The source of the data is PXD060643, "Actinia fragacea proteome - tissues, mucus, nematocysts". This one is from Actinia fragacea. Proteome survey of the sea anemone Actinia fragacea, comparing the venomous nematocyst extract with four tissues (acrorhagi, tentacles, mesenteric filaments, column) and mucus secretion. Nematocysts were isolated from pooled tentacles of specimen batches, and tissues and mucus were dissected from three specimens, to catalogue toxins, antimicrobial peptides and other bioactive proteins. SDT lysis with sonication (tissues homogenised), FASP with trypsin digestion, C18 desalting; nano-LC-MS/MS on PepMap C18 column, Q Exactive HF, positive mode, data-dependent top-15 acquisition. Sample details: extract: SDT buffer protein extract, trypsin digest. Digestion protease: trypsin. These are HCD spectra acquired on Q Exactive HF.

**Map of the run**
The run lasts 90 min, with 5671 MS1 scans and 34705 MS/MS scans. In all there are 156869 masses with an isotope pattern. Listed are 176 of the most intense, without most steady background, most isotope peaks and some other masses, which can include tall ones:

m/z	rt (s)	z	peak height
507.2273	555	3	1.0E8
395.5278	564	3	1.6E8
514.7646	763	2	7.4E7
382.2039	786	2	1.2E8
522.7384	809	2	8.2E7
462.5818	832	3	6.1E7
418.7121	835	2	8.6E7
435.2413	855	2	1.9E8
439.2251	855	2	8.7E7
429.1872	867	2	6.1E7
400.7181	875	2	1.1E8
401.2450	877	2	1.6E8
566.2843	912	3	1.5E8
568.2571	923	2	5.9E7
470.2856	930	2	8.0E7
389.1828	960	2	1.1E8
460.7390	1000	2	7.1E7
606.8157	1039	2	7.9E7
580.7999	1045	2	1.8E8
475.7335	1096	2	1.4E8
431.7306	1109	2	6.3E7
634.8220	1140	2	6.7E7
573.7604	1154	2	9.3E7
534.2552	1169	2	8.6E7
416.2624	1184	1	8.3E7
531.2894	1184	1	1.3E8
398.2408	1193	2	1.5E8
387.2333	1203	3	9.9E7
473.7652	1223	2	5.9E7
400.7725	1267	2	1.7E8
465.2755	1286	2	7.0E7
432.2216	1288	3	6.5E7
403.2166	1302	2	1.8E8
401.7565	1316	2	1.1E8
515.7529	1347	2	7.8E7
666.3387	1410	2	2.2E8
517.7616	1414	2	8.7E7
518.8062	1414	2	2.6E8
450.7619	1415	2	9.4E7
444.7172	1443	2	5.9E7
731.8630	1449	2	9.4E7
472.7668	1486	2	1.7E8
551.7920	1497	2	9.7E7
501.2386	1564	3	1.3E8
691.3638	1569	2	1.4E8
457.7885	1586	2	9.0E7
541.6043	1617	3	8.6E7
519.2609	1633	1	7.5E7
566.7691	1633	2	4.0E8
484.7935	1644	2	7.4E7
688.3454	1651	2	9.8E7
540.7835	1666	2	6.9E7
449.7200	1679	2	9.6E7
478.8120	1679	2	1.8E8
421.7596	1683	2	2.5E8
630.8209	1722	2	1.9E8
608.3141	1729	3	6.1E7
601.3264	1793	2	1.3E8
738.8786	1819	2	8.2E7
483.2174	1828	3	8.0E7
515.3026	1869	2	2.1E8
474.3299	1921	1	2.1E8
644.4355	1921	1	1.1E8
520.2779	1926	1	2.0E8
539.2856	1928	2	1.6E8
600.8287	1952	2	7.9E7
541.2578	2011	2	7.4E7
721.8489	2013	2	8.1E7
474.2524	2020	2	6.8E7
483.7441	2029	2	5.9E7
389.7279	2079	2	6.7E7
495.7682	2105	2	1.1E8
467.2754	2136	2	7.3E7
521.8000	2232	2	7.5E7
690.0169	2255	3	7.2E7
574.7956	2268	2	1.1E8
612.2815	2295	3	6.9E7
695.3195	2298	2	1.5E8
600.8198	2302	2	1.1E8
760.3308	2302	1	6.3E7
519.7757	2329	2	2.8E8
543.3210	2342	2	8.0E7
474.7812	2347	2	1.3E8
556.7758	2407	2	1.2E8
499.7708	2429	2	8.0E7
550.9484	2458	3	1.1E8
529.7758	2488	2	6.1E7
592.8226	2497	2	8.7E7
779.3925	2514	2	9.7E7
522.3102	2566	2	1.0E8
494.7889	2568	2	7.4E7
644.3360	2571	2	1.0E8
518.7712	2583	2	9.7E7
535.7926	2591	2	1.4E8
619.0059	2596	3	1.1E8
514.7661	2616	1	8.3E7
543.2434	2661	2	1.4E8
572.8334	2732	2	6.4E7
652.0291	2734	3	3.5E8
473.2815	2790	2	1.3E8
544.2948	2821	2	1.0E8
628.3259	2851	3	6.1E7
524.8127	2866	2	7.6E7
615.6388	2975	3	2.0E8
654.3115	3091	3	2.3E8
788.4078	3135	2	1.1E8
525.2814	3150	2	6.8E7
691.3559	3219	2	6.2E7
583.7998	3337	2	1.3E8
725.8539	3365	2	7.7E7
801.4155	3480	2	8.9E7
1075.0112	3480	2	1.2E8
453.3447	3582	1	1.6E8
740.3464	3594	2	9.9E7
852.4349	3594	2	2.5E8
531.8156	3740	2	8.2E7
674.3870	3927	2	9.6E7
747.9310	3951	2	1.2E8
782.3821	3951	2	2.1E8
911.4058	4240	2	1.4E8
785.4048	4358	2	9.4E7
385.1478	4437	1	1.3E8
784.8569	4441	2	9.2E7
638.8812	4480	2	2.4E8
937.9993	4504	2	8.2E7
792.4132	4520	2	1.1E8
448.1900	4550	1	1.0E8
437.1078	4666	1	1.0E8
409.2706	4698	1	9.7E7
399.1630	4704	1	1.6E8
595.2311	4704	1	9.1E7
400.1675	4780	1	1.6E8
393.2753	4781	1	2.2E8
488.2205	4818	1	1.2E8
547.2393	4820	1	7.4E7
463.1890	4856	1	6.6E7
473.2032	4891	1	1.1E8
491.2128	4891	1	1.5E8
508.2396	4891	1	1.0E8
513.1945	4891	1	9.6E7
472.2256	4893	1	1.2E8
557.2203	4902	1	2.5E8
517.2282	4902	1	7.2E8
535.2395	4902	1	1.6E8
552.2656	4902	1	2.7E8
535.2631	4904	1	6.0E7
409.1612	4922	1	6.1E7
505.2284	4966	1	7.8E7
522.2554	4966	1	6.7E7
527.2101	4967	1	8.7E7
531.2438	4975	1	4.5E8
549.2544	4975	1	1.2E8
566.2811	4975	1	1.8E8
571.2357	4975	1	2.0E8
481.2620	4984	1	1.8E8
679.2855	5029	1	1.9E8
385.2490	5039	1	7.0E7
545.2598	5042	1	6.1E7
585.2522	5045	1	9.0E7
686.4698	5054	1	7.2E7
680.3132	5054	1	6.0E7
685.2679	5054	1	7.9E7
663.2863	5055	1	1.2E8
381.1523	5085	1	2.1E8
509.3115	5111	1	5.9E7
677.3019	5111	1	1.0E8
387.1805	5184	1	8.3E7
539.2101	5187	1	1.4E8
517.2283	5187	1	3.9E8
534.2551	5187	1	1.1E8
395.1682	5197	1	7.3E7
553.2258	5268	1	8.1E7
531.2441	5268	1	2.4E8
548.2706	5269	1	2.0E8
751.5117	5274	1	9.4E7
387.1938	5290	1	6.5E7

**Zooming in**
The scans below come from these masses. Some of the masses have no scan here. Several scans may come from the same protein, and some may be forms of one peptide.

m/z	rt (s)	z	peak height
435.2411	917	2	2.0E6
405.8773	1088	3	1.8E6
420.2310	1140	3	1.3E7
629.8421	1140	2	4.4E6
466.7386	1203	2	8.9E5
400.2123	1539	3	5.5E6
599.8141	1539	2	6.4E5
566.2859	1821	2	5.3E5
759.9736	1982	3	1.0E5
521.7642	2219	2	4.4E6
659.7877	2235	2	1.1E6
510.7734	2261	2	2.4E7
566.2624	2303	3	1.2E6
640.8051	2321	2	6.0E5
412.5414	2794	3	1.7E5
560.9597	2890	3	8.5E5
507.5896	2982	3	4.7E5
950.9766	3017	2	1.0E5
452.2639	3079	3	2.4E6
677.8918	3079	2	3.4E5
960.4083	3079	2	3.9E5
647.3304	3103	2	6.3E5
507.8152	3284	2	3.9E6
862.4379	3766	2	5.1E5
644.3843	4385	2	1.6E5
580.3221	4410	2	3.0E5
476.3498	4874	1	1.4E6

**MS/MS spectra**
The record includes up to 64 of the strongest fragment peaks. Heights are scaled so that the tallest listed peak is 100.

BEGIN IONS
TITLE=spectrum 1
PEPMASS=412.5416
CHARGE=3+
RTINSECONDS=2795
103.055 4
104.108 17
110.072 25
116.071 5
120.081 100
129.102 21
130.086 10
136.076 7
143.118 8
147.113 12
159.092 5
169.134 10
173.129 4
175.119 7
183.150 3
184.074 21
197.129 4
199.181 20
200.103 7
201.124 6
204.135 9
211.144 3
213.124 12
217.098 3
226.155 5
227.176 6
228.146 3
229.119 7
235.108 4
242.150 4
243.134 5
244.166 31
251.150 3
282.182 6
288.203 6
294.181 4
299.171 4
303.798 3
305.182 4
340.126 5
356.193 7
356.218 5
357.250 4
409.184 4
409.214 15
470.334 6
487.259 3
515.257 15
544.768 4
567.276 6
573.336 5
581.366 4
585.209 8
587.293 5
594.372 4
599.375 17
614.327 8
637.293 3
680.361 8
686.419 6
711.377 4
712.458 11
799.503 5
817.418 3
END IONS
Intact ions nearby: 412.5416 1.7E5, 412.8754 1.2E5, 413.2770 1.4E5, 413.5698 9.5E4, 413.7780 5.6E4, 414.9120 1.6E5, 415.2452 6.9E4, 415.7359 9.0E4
Leading candidate: FDGVHLDFTGK
How sure: 99%
Close rivals: n/a
Fragment assignments: 110.072 (imm H); 120.081 (imm F); 129.102 (y1-H2O); 130.086 (y1-NH3); 147.113 (y1); 204.135 (y2); 235.108 (a2); 305.182 (y3); 409.184 (int DGVH); 409.214 (y7^2+); 487.259 (y9^2+); 544.768 (y10^2+); 567.276 (y5); 680.361 (y6); 817.418 (y7)

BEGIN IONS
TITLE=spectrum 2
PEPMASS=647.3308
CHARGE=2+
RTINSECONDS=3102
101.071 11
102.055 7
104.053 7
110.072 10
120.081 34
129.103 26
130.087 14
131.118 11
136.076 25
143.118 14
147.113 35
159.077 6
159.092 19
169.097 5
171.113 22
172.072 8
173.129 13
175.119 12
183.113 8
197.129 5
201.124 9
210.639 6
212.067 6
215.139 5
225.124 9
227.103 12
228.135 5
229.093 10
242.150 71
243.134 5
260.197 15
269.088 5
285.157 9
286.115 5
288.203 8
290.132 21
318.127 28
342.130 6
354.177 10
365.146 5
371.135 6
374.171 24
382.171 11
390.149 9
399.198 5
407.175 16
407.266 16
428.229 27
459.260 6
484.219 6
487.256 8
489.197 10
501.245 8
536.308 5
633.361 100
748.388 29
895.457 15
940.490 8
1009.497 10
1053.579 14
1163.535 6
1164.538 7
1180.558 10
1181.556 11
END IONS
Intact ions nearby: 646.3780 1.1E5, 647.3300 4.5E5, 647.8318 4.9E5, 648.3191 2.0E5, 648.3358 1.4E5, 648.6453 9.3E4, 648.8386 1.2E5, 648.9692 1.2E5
Leading candidate: LGNNFDPEFIK
How sure: 99%
Close rivals: n/a
Fragment assignments: 102.055 (imm E); 120.081 (imm F); 129.103 (y1-H2O); 130.087 (y1-NH3); 143.118 (a2); 147.113 (y1); 171.113 (b2); 260.197 (y2); 285.157 (b3); 286.115 (int GNN); 342.130 (int DPE); 374.171 (int PEF); 382.171 (b4-NH3); 399.198 (b4); 407.266 (y3); 487.256 (int PEFI); 489.197 (int FDPE); 536.308 (y4); 633.361 (y5); 748.388 (y6); 895.457 (y7); 1009.497 (y8); 1163.535 (y10-NH3); 1164.538 (y10-NH3 iso1); 1180.558 (y10); 1181.556 (y10 iso1)

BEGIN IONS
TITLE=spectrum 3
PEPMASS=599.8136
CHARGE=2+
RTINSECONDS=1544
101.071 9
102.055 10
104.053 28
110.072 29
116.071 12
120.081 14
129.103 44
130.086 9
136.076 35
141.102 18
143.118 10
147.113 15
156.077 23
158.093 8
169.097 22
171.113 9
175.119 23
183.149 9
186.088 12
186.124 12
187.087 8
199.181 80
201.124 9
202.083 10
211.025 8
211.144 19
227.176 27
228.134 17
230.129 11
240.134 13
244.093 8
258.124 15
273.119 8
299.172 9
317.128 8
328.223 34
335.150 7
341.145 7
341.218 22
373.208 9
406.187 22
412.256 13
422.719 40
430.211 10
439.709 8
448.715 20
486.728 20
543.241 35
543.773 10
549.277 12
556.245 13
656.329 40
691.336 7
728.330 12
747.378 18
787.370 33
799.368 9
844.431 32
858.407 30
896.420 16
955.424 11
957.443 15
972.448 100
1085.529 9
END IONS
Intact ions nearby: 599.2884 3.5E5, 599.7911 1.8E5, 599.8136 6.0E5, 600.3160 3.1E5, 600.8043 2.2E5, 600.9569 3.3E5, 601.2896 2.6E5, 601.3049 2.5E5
Leading candidate: IINAMLHAC(+57.02)R
How sure: 99%
Close rivals: n/a
Fragment assignments: 104.053 (imm M); 110.072 (imm H); 158.093 (y1-NH3); 175.119 (y1); 186.088 (int NA); 199.181 (a2); 227.176 (b2); 228.134 (int IN); 299.172 (int INA); 317.128 (int NAM); 335.150 (y2); 341.218 (b3); 406.187 (y3); 412.256 (b4); 430.211 (int INAM); 486.728 (y8^2+); 543.241 (y4); 656.329 (y5); 787.370 (y6); 858.407 (y7); 955.424 (y8-NH3); 972.448 (y8); 1085.529 (y9)

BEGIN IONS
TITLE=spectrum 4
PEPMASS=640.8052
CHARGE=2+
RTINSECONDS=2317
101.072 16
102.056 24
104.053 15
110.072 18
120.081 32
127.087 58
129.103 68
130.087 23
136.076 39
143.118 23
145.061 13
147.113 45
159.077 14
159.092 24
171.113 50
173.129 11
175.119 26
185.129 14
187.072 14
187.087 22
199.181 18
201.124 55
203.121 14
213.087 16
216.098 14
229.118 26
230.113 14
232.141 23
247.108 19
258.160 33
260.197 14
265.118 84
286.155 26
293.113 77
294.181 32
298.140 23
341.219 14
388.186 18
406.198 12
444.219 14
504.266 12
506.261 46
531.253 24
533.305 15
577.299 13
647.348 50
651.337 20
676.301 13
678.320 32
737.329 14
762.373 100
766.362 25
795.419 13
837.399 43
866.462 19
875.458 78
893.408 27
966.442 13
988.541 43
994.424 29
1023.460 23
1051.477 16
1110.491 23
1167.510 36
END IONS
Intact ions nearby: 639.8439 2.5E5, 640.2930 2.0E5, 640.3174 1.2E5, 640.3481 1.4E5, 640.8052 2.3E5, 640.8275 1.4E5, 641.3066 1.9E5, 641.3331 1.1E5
Leading candidate: LGSGEADFDEIK
How sure: 99%
Close rivals: n/a
Fragment assignments: 102.056 (imm E); 120.081 (imm F); 129.103 (y1-H2O); 130.087 (y1-NH3); 143.118 (a2); 147.113 (y1); 171.113 (b2); 260.197 (y2); 504.266 (y4); 651.337 (y5); 766.362 (y6); 837.399 (y7); 966.442 (y8); 1023.460 (y9); 1110.491 (y10); 1167.510 (y11)

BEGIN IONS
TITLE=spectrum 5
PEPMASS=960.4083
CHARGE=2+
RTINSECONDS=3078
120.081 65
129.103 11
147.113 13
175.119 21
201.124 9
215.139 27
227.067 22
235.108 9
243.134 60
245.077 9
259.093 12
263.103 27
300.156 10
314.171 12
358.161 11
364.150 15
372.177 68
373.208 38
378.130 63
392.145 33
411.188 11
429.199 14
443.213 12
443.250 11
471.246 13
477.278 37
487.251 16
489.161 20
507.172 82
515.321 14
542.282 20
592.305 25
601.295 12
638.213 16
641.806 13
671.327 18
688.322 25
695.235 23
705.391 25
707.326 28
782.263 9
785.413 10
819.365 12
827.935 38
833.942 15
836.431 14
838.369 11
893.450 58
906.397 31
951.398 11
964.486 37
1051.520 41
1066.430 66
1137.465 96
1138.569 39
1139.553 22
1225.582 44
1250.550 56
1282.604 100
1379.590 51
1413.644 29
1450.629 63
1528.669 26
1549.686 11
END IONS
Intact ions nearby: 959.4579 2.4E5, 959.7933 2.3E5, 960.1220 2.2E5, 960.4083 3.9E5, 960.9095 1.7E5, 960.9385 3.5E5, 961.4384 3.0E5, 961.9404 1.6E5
Leading candidate: (+42.01)-SDFDMGSSSAGMLDSSKR
How sure: 99%
Close rivals: n/a
Fragment assignments: 120.081 (imm F); 175.119 (y1); 227.067 (b2-H2O); 235.108 (int DF-CO); 245.077 (b2); 263.103 (int DF); 364.150 (a3); 378.130 (int DFD); 392.145 (b3); 477.278 (y4); 489.161 (b4-H2O); 507.172 (b4); 592.305 (y5); 638.213 (b5); 641.806 (y13^2+); 695.235 (b6); 705.391 (y6); 707.326 (y14^2+); 782.263 (b7); 836.431 (y7); 838.369 (y16^2+); 893.450 (y8); 951.398 (precursor-H2O^2+); 964.486 (y9); 1051.520 (y10); 1225.582 (y12); 1282.604 (y13); 1413.644 (y14); 1528.669 (y15)
Probably mixed in: LEEVAELAC(+57.02)SMSNNPEK [z=2] - 147.113 (y1); 243.134 (b2); 372.177 (b3); 373.208 (y3); 471.246 (b4); 487.251 (y4); 542.282 (b5); 601.295 (y5); 671.327 (b6); 688.322 (y6); 819.365 (y7); 906.397 (y8); 1066.430 (y9); 1137.465 (y10); 1250.550 (y11); 1379.590 (y12); 1450.629 (y13)

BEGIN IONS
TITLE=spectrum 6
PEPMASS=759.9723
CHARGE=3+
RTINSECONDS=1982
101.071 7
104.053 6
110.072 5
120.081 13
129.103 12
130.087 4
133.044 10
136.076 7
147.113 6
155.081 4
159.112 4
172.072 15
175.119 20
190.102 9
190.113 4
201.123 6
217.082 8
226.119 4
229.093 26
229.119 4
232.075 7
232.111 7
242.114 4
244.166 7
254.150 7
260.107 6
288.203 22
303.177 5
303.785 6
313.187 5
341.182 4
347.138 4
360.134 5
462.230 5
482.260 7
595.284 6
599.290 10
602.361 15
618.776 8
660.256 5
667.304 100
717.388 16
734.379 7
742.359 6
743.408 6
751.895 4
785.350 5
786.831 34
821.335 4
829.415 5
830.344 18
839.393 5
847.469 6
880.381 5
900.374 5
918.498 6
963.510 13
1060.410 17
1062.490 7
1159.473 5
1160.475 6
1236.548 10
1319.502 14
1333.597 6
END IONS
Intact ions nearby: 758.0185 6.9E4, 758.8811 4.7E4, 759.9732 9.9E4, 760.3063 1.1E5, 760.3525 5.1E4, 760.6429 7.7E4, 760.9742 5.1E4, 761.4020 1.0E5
Leading candidate: NGGMC(+57.02)VSPGVC(+57.02)VC(+57.02)DADHTGER
How sure: 90%
Close rivals: n/a
Fragment assignments: 104.053 (imm M); 110.072 (imm H); 133.044 (imm C(cam)); 172.072 (b2); 175.119 (y1); 229.093 (b3); 242.114 (int SPG); 254.150 (int PGV); 341.182 (int VSPG); 347.138 (int C(+57.02)VS); 360.134 (b4); 462.230 (y4); 599.290 (y5); 660.256 (y11^2+); 785.350 (y7); 786.831 (y14^2+); 821.335 (y15-H2O^2+); 830.344 (y15^2+); 900.374 (y8); 1060.410 (y9); 1159.473 (y10); 1160.475 (y10 iso1); 1319.502 (y11)

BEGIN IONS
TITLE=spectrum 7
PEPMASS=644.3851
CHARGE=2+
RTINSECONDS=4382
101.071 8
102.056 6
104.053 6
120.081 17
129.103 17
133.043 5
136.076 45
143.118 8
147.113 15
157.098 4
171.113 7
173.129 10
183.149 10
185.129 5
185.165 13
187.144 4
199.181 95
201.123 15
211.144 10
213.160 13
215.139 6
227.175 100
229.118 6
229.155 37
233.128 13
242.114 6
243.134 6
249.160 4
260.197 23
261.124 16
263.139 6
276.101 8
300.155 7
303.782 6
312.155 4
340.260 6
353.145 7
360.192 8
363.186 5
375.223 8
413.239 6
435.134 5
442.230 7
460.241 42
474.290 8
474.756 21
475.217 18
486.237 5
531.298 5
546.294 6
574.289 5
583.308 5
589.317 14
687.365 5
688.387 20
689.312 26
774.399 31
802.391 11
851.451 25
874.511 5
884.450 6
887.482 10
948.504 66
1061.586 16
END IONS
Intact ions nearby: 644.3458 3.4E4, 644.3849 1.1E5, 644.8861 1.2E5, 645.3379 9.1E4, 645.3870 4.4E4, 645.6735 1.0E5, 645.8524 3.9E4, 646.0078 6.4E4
Leading candidate: LILPYVDVDLK
How sure: 99%
Close rivals: n/a
Fragment assignments: 129.103 (y1-H2O); 136.076 (imm Y); 147.113 (y1); 183.149 (int LP-CO); 199.181 (a2); 201.123 (int DL-CO); 211.144 (int LP); 227.175 (b2); 229.118 (int DL); 233.128 (int PY-CO); 260.197 (y2); 261.124 (int PY); 263.139 (int YV); 340.260 (b3); 360.192 (int PYV); 375.223 (y3); 474.290 (y4); 474.756 (y8^2+); 475.217 (int PYVD); 531.298 (y9^2+); 574.289 (int PYVDV); 589.317 (y5); 688.387 (y6); 689.312 (int PYVDVD); 851.451 (y7); 948.504 (y8); 1061.586 (y9)

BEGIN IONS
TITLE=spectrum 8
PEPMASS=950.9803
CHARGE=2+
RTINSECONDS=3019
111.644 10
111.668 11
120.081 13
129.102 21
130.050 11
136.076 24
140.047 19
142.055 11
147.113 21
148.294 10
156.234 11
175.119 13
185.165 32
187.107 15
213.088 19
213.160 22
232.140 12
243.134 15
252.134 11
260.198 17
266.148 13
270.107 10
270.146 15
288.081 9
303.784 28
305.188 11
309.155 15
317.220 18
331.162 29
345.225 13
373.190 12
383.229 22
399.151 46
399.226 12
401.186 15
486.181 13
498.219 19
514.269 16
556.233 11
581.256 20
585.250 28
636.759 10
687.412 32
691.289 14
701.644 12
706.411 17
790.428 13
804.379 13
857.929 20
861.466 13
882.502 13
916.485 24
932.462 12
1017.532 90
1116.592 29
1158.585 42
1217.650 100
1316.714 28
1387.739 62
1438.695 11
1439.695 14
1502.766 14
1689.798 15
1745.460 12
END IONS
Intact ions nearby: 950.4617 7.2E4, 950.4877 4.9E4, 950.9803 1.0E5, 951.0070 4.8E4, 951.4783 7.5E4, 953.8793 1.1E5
Leading candidate: VSPDGEVTVTNDGATILGR
How sure: 99%
Close rivals: n/a
Fragment assignments: 175.119 (y1); 187.107 (b2); 232.140 (y2); 266.148 (b3-H2O); 270.107 (int PDG); 345.225 (y3); 399.151 (int PDGE); 498.219 (int PDGEV); 585.250 (b6); 687.412 (y7); 857.929 (y17^2+); 916.485 (y9); 1017.532 (y10); 1116.592 (y11); 1217.650 (y12); 1316.714 (y13); 1502.766 (y15)

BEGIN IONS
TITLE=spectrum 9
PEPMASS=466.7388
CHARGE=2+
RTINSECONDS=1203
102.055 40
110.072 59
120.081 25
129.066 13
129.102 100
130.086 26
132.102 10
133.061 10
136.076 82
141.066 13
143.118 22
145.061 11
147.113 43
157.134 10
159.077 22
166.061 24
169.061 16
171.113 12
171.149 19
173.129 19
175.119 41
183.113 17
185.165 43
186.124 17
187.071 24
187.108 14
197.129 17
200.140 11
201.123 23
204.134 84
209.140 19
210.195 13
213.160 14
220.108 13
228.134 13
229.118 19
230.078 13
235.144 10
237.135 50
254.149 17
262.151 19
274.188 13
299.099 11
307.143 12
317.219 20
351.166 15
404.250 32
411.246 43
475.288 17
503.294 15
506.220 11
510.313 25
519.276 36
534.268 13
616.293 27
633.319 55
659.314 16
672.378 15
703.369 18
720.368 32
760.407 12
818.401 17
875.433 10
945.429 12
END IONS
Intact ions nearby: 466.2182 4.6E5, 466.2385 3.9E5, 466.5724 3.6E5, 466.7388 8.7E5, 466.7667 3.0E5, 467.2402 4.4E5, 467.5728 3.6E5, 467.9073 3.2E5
Leading candidate: EGLNDSIGK
How sure: 99%
Close rivals: n/a
Fragment assignments: 102.055 (a1); 129.102 (y1-H2O); 130.086 (y1-NH3); 147.113 (y1); 159.077 (a2); 169.061 (b2-H2O); 186.124 (y2-H2O); 187.071 (b2); 187.108 (y2-NH3); 204.134 (y2); 317.219 (y3); 404.250 (y4); 519.276 (y5); 616.293 (y6-NH3); 633.319 (y6)
Probably mixed in: VHVGEDSYVHVR [z=3] - 175.119 (y1); 237.135 (b2); 274.188 (y2); 411.246 (y3); 510.313 (y4); 760.407 (y6); 875.433 (y7)

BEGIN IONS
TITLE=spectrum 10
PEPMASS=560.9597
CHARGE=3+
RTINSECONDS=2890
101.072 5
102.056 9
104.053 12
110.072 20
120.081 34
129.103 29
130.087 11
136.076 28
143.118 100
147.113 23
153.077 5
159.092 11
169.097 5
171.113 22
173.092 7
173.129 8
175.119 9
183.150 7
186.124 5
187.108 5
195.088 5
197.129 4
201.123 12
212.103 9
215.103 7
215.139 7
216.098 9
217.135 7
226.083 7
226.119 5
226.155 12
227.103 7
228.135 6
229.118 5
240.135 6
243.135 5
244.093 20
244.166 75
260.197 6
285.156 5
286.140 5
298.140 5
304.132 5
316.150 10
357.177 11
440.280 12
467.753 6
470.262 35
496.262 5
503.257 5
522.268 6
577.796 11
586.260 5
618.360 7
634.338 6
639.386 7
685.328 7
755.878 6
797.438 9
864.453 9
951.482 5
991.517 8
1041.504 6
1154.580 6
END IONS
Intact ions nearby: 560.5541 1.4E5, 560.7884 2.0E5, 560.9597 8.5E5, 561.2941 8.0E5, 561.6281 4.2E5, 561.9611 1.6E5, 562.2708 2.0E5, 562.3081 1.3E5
Leading candidate: GLNELYGHDLVPEPK
How sure: 99%
Close rivals: n/a
Fragment assignments: 102.056 (imm E); 110.072 (imm H); 129.103 (y1-H2O); 130.087 (y1-NH3); 136.076 (imm Y); 143.118 (a2); 147.113 (y1); 171.113 (b2); 187.108 (y3^2+); 195.088 (int GH); 197.129 (int VP); 201.123 (int DL-CO); 215.139 (int EL-CO); 216.098 (int NE-CO); 226.083 (int NE-H2O); 226.155 (y2-H2O); 227.103 (int PE); 228.135 (int LN); 229.118 (int DL); 243.135 (int EL); 244.093 (int NE); 244.166 (y2); 285.156 (b3); 357.177 (int LNE); 467.753 (y8^2+); 470.262 (y4); 496.262 (y9^2+); 577.796 (y10^2+); 634.338 (y11^2+); 755.878 (y13^2+); 797.438 (y7); 991.517 (y9); 1154.580 (y10)

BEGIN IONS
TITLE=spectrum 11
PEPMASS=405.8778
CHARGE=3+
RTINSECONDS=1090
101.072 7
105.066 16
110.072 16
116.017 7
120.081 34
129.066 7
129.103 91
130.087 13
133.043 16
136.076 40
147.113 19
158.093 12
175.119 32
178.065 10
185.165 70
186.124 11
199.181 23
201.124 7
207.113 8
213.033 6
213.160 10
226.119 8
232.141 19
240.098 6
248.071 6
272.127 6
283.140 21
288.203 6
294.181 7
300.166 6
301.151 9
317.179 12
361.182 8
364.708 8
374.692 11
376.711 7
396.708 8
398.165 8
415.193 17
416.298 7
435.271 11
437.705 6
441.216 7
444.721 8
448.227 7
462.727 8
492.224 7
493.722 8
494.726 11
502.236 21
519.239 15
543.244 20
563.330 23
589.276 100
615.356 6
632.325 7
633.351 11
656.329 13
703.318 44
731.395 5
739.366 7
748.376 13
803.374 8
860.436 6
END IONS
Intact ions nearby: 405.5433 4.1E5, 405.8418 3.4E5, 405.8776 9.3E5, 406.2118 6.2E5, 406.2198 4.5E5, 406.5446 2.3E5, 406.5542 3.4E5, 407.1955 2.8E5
Leading candidate: IINAM(+15.99)LHAC(+57.02)R as its M+1 isotope
How sure: 90%
Close rivals: n/a
Fragment assignments: 110.072 (imm H); 133.043 (imm C(cam)); 158.093 (y1-NH3); 175.119 (y1); 199.181 (a2); 272.127 (y4^2+); 396.708 (b7-NH3^2+); 437.705 (y7^2+); 462.727 (y8-CH4SO^2+); 494.726 (y8^2+); 543.244 (y4); 656.329 (y5); 739.366 (y6-CH4SO); 803.374 (y6)

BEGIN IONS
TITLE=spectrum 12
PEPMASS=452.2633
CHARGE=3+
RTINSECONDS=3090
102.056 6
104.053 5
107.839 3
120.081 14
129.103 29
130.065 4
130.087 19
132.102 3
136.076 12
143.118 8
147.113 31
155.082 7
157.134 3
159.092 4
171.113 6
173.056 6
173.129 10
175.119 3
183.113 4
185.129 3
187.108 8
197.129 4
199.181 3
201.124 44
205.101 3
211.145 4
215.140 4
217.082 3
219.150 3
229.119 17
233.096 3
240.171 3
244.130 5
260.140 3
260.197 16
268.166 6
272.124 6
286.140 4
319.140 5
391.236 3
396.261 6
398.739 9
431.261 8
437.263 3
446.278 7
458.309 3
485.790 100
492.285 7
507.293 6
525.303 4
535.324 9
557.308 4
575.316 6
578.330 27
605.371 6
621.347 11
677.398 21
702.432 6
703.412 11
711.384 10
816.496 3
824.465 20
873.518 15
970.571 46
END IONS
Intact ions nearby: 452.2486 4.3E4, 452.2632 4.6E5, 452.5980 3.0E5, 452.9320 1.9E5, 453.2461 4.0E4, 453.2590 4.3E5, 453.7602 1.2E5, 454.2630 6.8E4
Leading candidate: VGDIPGIKEWIK
How sure: 99%
Close rivals: n/a
Fragment assignments: 102.056 (imm E); 129.103 (a2); 130.087 (y1-NH3); 143.118 (int GI-CO); 147.113 (y1); 155.082 (int PG); 159.092 (imm W); 171.113 (int GI); 173.056 (int GD); 201.124 (int DI-CO); 211.145 (int IP); 229.119 (int DI); 244.130 (a3); 260.197 (y2); 268.166 (int IPG); 272.124 (b3); 286.140 (int GDI); 396.261 (int PGIK); 437.263 (y7^2+); 446.278 (y3); 485.790 (y8^2+); 525.303 (int PGIKE); 557.308 (y4-H2O); 575.316 (y4); 703.412 (y5); 711.384 (int PGIKEW); 816.496 (y6); 873.518 (y7); 970.571 (y8)

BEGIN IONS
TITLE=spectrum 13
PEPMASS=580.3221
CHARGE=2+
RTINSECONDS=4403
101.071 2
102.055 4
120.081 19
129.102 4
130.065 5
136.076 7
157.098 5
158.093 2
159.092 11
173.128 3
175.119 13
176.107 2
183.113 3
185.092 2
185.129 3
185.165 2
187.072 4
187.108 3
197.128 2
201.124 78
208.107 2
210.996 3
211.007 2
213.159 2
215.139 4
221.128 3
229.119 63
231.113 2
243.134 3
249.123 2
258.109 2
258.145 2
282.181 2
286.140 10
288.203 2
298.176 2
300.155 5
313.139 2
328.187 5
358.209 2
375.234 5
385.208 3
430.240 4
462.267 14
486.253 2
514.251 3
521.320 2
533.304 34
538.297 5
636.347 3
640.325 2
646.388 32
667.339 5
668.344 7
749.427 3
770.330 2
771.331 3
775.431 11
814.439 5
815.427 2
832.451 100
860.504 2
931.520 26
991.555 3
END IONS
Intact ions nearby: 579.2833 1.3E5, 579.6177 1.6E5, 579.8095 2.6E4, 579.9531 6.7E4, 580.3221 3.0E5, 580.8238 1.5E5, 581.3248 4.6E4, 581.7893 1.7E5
Leading candidate: DLVGEIASSLR
How sure: 99%
Close rivals: n/a
Fragment assignments: 102.055 (imm E); 129.102 (int VG-CO); 157.098 (int VG); 158.093 (y1-NH3); 175.119 (y1); 185.129 (int IA); 185.165 (int LV-CO); 187.072 (int GE); 201.124 (a2); 213.159 (int LV); 215.139 (int EI-CO); 229.119 (b2); 243.134 (int EI); 286.140 (int VGE); 288.203 (y2); 300.155 (int GEI); 328.187 (b3); 358.209 (y3-NH3); 375.234 (y3); 385.208 (b4); 462.267 (y4); 486.253 (a5); 514.251 (b5); 533.304 (y5); 646.388 (y6); 775.431 (y7); 814.439 (y8-H2O); 815.427 (y8-NH3); 832.451 (y8); 931.520 (y9)

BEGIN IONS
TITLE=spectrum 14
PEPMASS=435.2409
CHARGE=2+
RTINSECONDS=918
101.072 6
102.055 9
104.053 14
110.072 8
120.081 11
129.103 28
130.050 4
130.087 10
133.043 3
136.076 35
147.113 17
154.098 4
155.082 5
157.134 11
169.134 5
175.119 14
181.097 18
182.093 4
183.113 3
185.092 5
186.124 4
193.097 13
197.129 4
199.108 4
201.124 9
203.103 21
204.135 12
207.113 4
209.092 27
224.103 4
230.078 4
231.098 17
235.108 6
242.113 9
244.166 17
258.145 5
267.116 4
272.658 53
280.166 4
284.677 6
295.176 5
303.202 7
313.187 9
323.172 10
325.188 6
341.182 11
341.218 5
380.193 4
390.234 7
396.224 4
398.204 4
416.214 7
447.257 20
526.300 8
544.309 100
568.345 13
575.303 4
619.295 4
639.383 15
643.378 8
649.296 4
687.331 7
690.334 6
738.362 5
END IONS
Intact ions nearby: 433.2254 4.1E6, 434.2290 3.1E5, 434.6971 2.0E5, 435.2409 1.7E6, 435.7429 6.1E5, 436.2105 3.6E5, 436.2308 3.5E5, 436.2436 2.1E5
Leading candidate: EPVPGSVGK
How sure: 99%
Close rivals: n/a
Fragment assignments: 102.055 (a1); 129.103 (y1-H2O); 130.087 (y1-NH3); 147.113 (y1); 155.082 (int PG); 169.134 (int PV-CO); 186.124 (y2-H2O); 197.129 (int PV); 199.108 (a2); 204.135 (y2); 209.092 (b2-H2O); 224.103 (int PGS-H2O); 242.113 (int PGS); 272.658 (y6^2+); 303.202 (y3); 313.187 (y7-H2O^2+); 341.182 (int VPGS); 390.234 (y4); 398.204 (int PGSVG); 447.257 (y5); 526.300 (y6-H2O); 544.309 (y6); 643.378 (y7)

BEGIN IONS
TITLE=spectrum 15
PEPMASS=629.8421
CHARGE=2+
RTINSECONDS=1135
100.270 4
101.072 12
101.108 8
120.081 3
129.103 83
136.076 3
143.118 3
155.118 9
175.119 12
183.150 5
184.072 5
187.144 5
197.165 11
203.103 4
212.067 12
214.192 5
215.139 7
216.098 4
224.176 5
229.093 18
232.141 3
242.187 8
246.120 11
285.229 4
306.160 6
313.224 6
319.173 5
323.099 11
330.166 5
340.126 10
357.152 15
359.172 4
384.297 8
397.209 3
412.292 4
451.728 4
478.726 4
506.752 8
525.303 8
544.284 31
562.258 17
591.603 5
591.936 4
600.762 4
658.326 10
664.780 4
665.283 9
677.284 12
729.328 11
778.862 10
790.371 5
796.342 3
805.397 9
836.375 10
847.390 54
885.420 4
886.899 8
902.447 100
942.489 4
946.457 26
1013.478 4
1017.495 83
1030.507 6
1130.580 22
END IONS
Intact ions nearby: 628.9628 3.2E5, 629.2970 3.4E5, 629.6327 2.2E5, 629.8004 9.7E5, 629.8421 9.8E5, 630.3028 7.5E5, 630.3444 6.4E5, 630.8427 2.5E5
Leading candidate: KIAVGIDNESGR
How sure: 99%
Close rivals: n/a
Fragment assignments: 101.108 (a1); 175.119 (y1); 214.192 (a2); 224.176 (b2-H2O); 232.141 (y2); 242.187 (b2); 285.229 (a3); 313.224 (b3); 319.173 (y3); 384.297 (a4); 412.292 (b4); 562.258 (y5); 677.284 (y6); 790.371 (y7); 847.390 (y8); 946.457 (y9); 1017.495 (y10); 1130.580 (y11)

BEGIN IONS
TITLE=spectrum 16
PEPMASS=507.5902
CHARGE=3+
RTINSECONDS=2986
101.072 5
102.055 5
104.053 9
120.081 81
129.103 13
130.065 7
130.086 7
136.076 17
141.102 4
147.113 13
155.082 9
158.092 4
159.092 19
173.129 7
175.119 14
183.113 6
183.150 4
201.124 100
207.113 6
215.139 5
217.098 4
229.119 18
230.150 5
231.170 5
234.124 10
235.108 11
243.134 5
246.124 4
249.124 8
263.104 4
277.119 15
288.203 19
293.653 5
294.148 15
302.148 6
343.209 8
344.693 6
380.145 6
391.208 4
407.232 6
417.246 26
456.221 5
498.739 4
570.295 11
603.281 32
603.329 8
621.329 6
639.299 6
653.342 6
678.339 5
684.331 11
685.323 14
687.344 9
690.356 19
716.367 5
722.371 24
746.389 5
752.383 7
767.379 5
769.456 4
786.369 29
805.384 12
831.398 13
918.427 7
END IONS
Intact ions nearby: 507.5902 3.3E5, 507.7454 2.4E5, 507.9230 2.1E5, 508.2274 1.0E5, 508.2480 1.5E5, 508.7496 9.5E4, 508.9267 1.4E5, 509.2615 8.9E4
Leading candidate: FSRPDIDSWELR
How sure: 99%
Close rivals: n/a
Fragment assignments: 102.055 (imm E); 120.081 (imm F); 158.092 (y1-NH3); 159.092 (imm W); 175.119 (y1); 201.124 (int DI-CO); 207.113 (a2); 215.139 (int EL-CO); 217.098 (b2-H2O); 229.119 (int DI); 235.108 (b2); 243.134 (int EL); 288.203 (y2); 293.653 (y4-NH3^2+); 302.148 (b5^2+); 391.208 (b3); 417.246 (y3); 456.221 (int SRPD); 603.281 (b5); 603.329 (y4); 678.339 (y11-H2O^2+); 687.344 (y11^2+); 690.356 (y5); 716.367 (b6); 805.384 (y6); 831.398 (b7); 918.427 (b8)

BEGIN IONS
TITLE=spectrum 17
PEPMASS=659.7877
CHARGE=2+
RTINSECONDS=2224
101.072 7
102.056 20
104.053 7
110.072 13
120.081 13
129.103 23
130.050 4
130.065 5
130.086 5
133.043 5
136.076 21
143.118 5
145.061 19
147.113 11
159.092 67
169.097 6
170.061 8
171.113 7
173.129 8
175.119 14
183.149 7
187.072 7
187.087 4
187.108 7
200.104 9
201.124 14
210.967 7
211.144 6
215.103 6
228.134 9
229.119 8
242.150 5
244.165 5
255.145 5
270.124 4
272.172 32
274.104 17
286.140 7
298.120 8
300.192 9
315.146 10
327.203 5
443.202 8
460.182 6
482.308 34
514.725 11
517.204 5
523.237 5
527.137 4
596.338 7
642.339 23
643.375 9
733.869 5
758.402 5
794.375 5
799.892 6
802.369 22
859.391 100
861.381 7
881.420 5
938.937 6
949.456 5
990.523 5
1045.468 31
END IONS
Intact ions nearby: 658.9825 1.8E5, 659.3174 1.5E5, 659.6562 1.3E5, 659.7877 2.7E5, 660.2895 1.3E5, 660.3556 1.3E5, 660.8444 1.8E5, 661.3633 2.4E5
Leading candidate: unassigned

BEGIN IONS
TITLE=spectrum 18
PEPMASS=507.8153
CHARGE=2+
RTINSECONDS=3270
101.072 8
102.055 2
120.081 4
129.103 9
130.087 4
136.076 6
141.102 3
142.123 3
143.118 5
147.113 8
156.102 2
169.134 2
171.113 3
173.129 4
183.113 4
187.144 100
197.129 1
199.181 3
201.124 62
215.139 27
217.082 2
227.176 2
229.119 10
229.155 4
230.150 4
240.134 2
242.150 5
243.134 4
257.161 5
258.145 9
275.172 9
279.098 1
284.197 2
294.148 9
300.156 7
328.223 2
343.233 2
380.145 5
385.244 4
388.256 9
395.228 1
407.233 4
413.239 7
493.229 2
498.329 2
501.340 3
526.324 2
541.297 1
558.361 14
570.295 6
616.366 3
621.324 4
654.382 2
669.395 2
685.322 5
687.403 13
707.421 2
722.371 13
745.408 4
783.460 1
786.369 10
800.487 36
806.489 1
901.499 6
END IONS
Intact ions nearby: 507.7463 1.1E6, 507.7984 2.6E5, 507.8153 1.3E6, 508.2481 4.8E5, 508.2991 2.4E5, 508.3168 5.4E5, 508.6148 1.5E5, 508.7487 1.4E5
Leading candidate: TILEGLLQK
How sure: 99%
Close rivals: n/a
Fragment assignments: 101.072 (imm Q); 102.055 (imm E); 129.103 (y1-H2O); 130.087 (y1-NH3); 143.118 (int GL-CO); 147.113 (y1); 171.113 (int GL); 187.144 (a2); 197.129 (b2-H2O); 199.181 (int IL-CO); 215.139 (b2); 227.176 (int IL); 242.150 (int LQ); 243.134 (int LE); 257.161 (y2-H2O); 258.145 (y2-NH3); 275.172 (y2); 284.197 (int GLL); 300.156 (int LEG); 328.223 (b3); 388.256 (y3); 413.239 (int ILEG); 501.340 (y4); 558.361 (y5); 669.395 (y6-H2O); 687.403 (y6); 783.460 (y7-NH3); 800.487 (y7)

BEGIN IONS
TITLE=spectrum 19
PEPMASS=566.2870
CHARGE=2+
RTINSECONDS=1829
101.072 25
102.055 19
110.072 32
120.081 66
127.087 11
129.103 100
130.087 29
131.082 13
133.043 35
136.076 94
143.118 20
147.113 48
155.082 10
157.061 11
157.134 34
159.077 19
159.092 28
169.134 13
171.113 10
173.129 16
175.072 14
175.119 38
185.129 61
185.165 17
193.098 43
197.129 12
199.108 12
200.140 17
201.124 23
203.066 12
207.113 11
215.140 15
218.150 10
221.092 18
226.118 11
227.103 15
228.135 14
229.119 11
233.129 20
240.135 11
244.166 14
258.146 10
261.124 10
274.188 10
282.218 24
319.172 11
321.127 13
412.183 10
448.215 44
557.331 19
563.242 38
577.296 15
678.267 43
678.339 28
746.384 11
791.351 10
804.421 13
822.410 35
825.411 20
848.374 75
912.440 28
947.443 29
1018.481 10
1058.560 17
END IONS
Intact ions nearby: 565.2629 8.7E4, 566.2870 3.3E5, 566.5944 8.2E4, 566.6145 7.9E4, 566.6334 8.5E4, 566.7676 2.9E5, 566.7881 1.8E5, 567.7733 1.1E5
Leading candidate: IAVGIDN(+0.98)ESGR
How sure: 99%
Close rivals: n/a
Fragment assignments: 102.055 (imm E); 157.134 (a2); 175.119 (y1); 185.129 (b2); 228.135 (int AVG); 319.172 (y3); 448.215 (y4); 563.242 (y5); 678.267 (y6); 791.351 (y7); 848.374 (y8); 947.443 (y9); 1018.481 (y10)

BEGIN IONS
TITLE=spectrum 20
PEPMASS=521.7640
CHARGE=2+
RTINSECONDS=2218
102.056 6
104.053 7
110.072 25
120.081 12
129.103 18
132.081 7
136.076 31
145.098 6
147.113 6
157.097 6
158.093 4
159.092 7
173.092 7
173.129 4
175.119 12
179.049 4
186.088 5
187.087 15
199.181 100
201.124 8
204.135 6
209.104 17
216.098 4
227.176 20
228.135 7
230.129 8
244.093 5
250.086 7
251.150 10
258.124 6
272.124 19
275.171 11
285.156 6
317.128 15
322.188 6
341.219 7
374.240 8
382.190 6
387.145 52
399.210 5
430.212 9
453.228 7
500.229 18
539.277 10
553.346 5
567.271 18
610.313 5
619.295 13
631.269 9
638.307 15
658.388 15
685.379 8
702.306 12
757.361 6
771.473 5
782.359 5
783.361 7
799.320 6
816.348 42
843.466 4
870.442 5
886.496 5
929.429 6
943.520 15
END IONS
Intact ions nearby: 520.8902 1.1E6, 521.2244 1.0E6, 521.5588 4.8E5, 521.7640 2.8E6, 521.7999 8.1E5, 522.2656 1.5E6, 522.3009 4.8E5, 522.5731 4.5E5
Against scan 3, the neutral mass is about 156.10 Da lighter. Shared peaks include that scan's b2 and b3. Shifted by that mass: that scan's y2 to 179.049 (y1 here), y3 to 250.086 (y2 here), y4 to 387.145 (y3 here), y5 to 500.229 (y4 here), y6 to 631.269 (y5 here).
Leading candidate: IINAMLHAC(+57.02)
How sure: 99%
Close rivals: n/a
Fragment assignments: 104.053 (imm M); 110.072 (imm H); 158.093 (int NA-CO); 179.049 (y1); 186.088 (int NA); 199.181 (a2); 209.104 (int HA); 227.176 (b2); 228.135 (int IN); 250.086 (y2); 251.150 (int LH); 317.128 (int NAM); 322.188 (int LHA); 341.219 (b3); 382.190 (int MLH); 387.145 (y3); 430.212 (int INAM); 453.228 (int AMLH); 500.229 (y4); 631.269 (y5); 702.306 (y6); 799.320 (y7-NH3); 816.348 (y7); 929.429 (y8)

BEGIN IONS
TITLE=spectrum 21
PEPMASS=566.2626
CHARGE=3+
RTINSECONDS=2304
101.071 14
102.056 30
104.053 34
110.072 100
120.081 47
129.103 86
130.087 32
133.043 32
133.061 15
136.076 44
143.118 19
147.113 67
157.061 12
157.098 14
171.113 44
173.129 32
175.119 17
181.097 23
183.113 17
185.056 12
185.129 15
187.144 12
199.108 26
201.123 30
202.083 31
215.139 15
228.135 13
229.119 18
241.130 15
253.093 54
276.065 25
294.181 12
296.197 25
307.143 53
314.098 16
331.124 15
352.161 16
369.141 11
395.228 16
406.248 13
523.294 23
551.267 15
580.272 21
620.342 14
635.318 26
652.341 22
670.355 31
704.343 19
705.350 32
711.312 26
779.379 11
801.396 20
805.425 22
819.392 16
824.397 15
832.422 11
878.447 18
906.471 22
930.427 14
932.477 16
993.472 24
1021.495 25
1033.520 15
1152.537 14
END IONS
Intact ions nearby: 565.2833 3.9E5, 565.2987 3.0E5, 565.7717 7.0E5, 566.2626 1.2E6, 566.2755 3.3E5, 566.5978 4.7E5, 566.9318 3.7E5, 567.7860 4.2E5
Leading candidate: LGVDC(+57.02)MDTGINDMKK
How sure: 99%
Close rivals: n/a
Fragment assignments: 104.053 (imm M); 129.103 (y1-H2O); 130.087 (y1-NH3); 133.043 (imm C(cam)); 143.118 (a2); 147.113 (y1); 171.113 (b2); 406.248 (y3); 635.318 (y5); 805.425 (y7); 906.471 (y8); 1021.495 (y9); 1152.537 (y10)
Probably mixed in: HDVIDMLC(+57.02)K [z=2] - 253.093 (b2); 307.143 (y2); 352.161 (b3); 551.267 (y4); 580.272 (b5); 711.312 (b6); 779.379 (y6); 824.397 (b7); 878.447 (y7); 993.472 (y8)

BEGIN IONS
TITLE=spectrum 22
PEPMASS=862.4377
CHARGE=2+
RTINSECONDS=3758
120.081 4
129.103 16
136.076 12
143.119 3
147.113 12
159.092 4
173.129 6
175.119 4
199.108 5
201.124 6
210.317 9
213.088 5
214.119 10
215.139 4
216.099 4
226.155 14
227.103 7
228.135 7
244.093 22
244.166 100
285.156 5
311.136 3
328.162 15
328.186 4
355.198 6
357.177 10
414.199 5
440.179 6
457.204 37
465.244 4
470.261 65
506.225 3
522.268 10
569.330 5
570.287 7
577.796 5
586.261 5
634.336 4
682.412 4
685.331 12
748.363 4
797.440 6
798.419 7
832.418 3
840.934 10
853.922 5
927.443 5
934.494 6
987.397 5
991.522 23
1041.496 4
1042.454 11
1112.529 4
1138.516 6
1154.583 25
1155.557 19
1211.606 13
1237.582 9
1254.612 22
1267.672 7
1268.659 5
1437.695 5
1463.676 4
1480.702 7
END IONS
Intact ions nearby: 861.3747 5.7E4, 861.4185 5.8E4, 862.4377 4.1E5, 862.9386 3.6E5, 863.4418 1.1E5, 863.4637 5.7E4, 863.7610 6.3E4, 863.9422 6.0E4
Relative to scan 10, the neutral mass is about 43.00 Da heavier. The peaks in common include that scan's y1, y2, y4, y7, y9, y10, y10^2+ and y11^2+. Shifted by that mass: that scan's b2 to 214.119, b3 to 328.162.
Leading candidate: (+43.01)-GLNELYGHDLVPEPK
How sure: 85%
Close rivals: other (prob. 15%)
Fragment assignments: 129.103 (y1-H2O); 136.076 (imm Y); 147.113 (y1); 199.108 (int PE-CO); 214.119 (b2); 216.099 (int NE-CO); 226.155 (y2-H2O); 227.103 (int PE); 228.135 (int LN); 244.093 (int NE); 244.166 (y2); 311.136 (b3-NH3); 328.162 (b3); 328.186 (int DLV); 355.198 (y3-H2O); 357.177 (int LNE); 440.179 (b4-NH3); 457.204 (b4); 465.244 (int HDLV); 470.261 (y4); 569.330 (y5); 570.287 (b5); 577.796 (y10^2+); 634.336 (y11^2+); 682.412 (y6); 797.440 (y7); 853.922 (precursor-NH3^2+); 934.494 (y8); 991.522 (y9); 1042.454 (b9); 1138.516 (b10-NH3); 1154.583 (y10); 1237.582 (b11-NH3); 1254.612 (b11); 1267.672 (y11); 1463.676 (b13-NH3); 1480.702 (b13)

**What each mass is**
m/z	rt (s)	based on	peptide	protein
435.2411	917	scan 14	EPVPGSVGK	Serine/threonine-protein kinase Sgk1-like isoform X1 (A0A6P8HQR3)
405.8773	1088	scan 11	IINAM(+15.99)LHAC(+57.02)R as its M+1 isotope	Cytochrome c oxidase subunit 5A, mitochondrial (A0A6P8GZ86)
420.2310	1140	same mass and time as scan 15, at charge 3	KIAVGIDNESGR	DELTA-actitoxin-Afr1e (A0A515MEM9)
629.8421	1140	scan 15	KIAVGIDNESGR	DELTA-actitoxin-Afr1e (A0A515MEM9)
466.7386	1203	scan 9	EGLNDSIGK	Serine/threonine-protein kinase Sgk1-like isoform X1 (A0A6P8HQR3)
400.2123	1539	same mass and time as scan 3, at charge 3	IINAMLHAC(+57.02)R	Cytochrome c oxidase subunit 5A, mitochondrial (A0A6P8GZ86)
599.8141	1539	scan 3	IINAMLHAC(+57.02)R	Cytochrome c oxidase subunit 5A, mitochondrial (A0A6P8GZ86)
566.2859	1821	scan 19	IAVGIDN(+0.98)ESGR	DELTA-actitoxin-Afr1e (A0A515MEM9)
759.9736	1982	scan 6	NGGMC(+57.02)VSPGVC(+57.02)VC(+57.02)DADHTGER	von Willebrand factor-like (A0A6P8IFE2)
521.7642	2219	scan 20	IINAMLHAC(+57.02)	Cytochrome c oxidase subunit 5A, mitochondrial (A0A6P8GZ86)
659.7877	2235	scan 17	unlabelled	-
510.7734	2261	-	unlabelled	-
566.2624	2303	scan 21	LGVDC(+57.02)MDTGINDMKK	T-complex protein 1 subunit epsilon (A0A6P8I3I3)
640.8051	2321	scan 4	LGSGEADFDEIK	Serine/threonine-protein kinase Sgk1-like isoform X1 (A0A6P8HQR3)
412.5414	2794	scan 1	FDGVHLDFTGK	von Willebrand factor-like (A0A6P8IFE2)
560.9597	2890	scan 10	GLNELYGHDLVPEPK	Cytochrome c oxidase subunit 5A, mitochondrial (A0A6P8GZ86)
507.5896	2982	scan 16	FSRPDIDSWELR	Cytochrome c oxidase subunit 5A, mitochondrial (A0A6P8GZ86)
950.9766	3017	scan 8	VSPDGEVTVTNDGATILGR	T-complex protein 1 subunit epsilon (A0A6P8I3I3)
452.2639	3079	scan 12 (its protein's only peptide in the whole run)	VGDIPGIKEWIK	glutathione transferase (A0A6P8HD41) (rests on one peptide)
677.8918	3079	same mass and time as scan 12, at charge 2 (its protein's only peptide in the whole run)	VGDIPGIKEWIK	glutathione transferase (A0A6P8HD41) (rests on one peptide)
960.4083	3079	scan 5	(+42.01)-SDFDMGSSSAGMLDSSKR	Mitochondrial import inner membrane translocase subunit (A0A6P8IT84)
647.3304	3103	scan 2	LGNNFDPEFIK	Serine/threonine-protein kinase Sgk1-like isoform X1 (A0A6P8HQR3)
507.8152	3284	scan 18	TILEGLLQK	Serine/threonine-protein kinase Sgk1-like isoform X1 (A0A6P8HQR3)
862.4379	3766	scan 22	(+43.01)-GLNELYGHDLVPEPK	Cytochrome c oxidase subunit 5A, mitochondrial (A0A6P8GZ86)
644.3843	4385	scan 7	LILPYVDVDLK	Isocitrate dehydrogenase [NADP] (A0A6P8J1Y7)
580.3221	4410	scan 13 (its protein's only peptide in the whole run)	DLVGEIASSLR	alpha-L-fucosidase (A0A6P8I364) (rests on one peptide)
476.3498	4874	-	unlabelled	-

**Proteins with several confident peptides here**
- Scans 1 and 6: 2 peptides of von Willebrand factor-like (LOC116300689, A0A6P8IFE2, Actinia tenebrosa). These scans cover residues 187-207 and 258-268 of its 1885 residues.
- Scans 2, 4, 9, 14 and 18: 5 peptides of Serine/threonine-protein kinase Sgk1-like isoform X1 (LOC116294059, A0A6P8HQR3, Actinia tenebrosa). These scans cover residues 72-82, 86-94, 388-396, 402-413 and 455-463 of its 496 residues.
- Scans 3, 10, 11, 16, 20 and 22: 4 peptides of Cytochrome c oxidase subunit 5A, mitochondrial (LOC116286447, A0A6P8GZ86, Actinia tenebrosa). These scans cover residues 47-58 and 60-84 of its 136 residues.
- Scans 8 and 21: 2 peptides of T-complex protein 1 subunit epsilon (LOC116295640, A0A6P8I3I3, Actinia tenebrosa). These scans cover residues 68-86 and 495-509 of its 546 residues.
- Scans 15 and 19: 2 peptides of DELTA-actitoxin-Afr1e (A0A515MEM9, Actinia fragacea). These scans cover residues 32-43 of its 179 residues.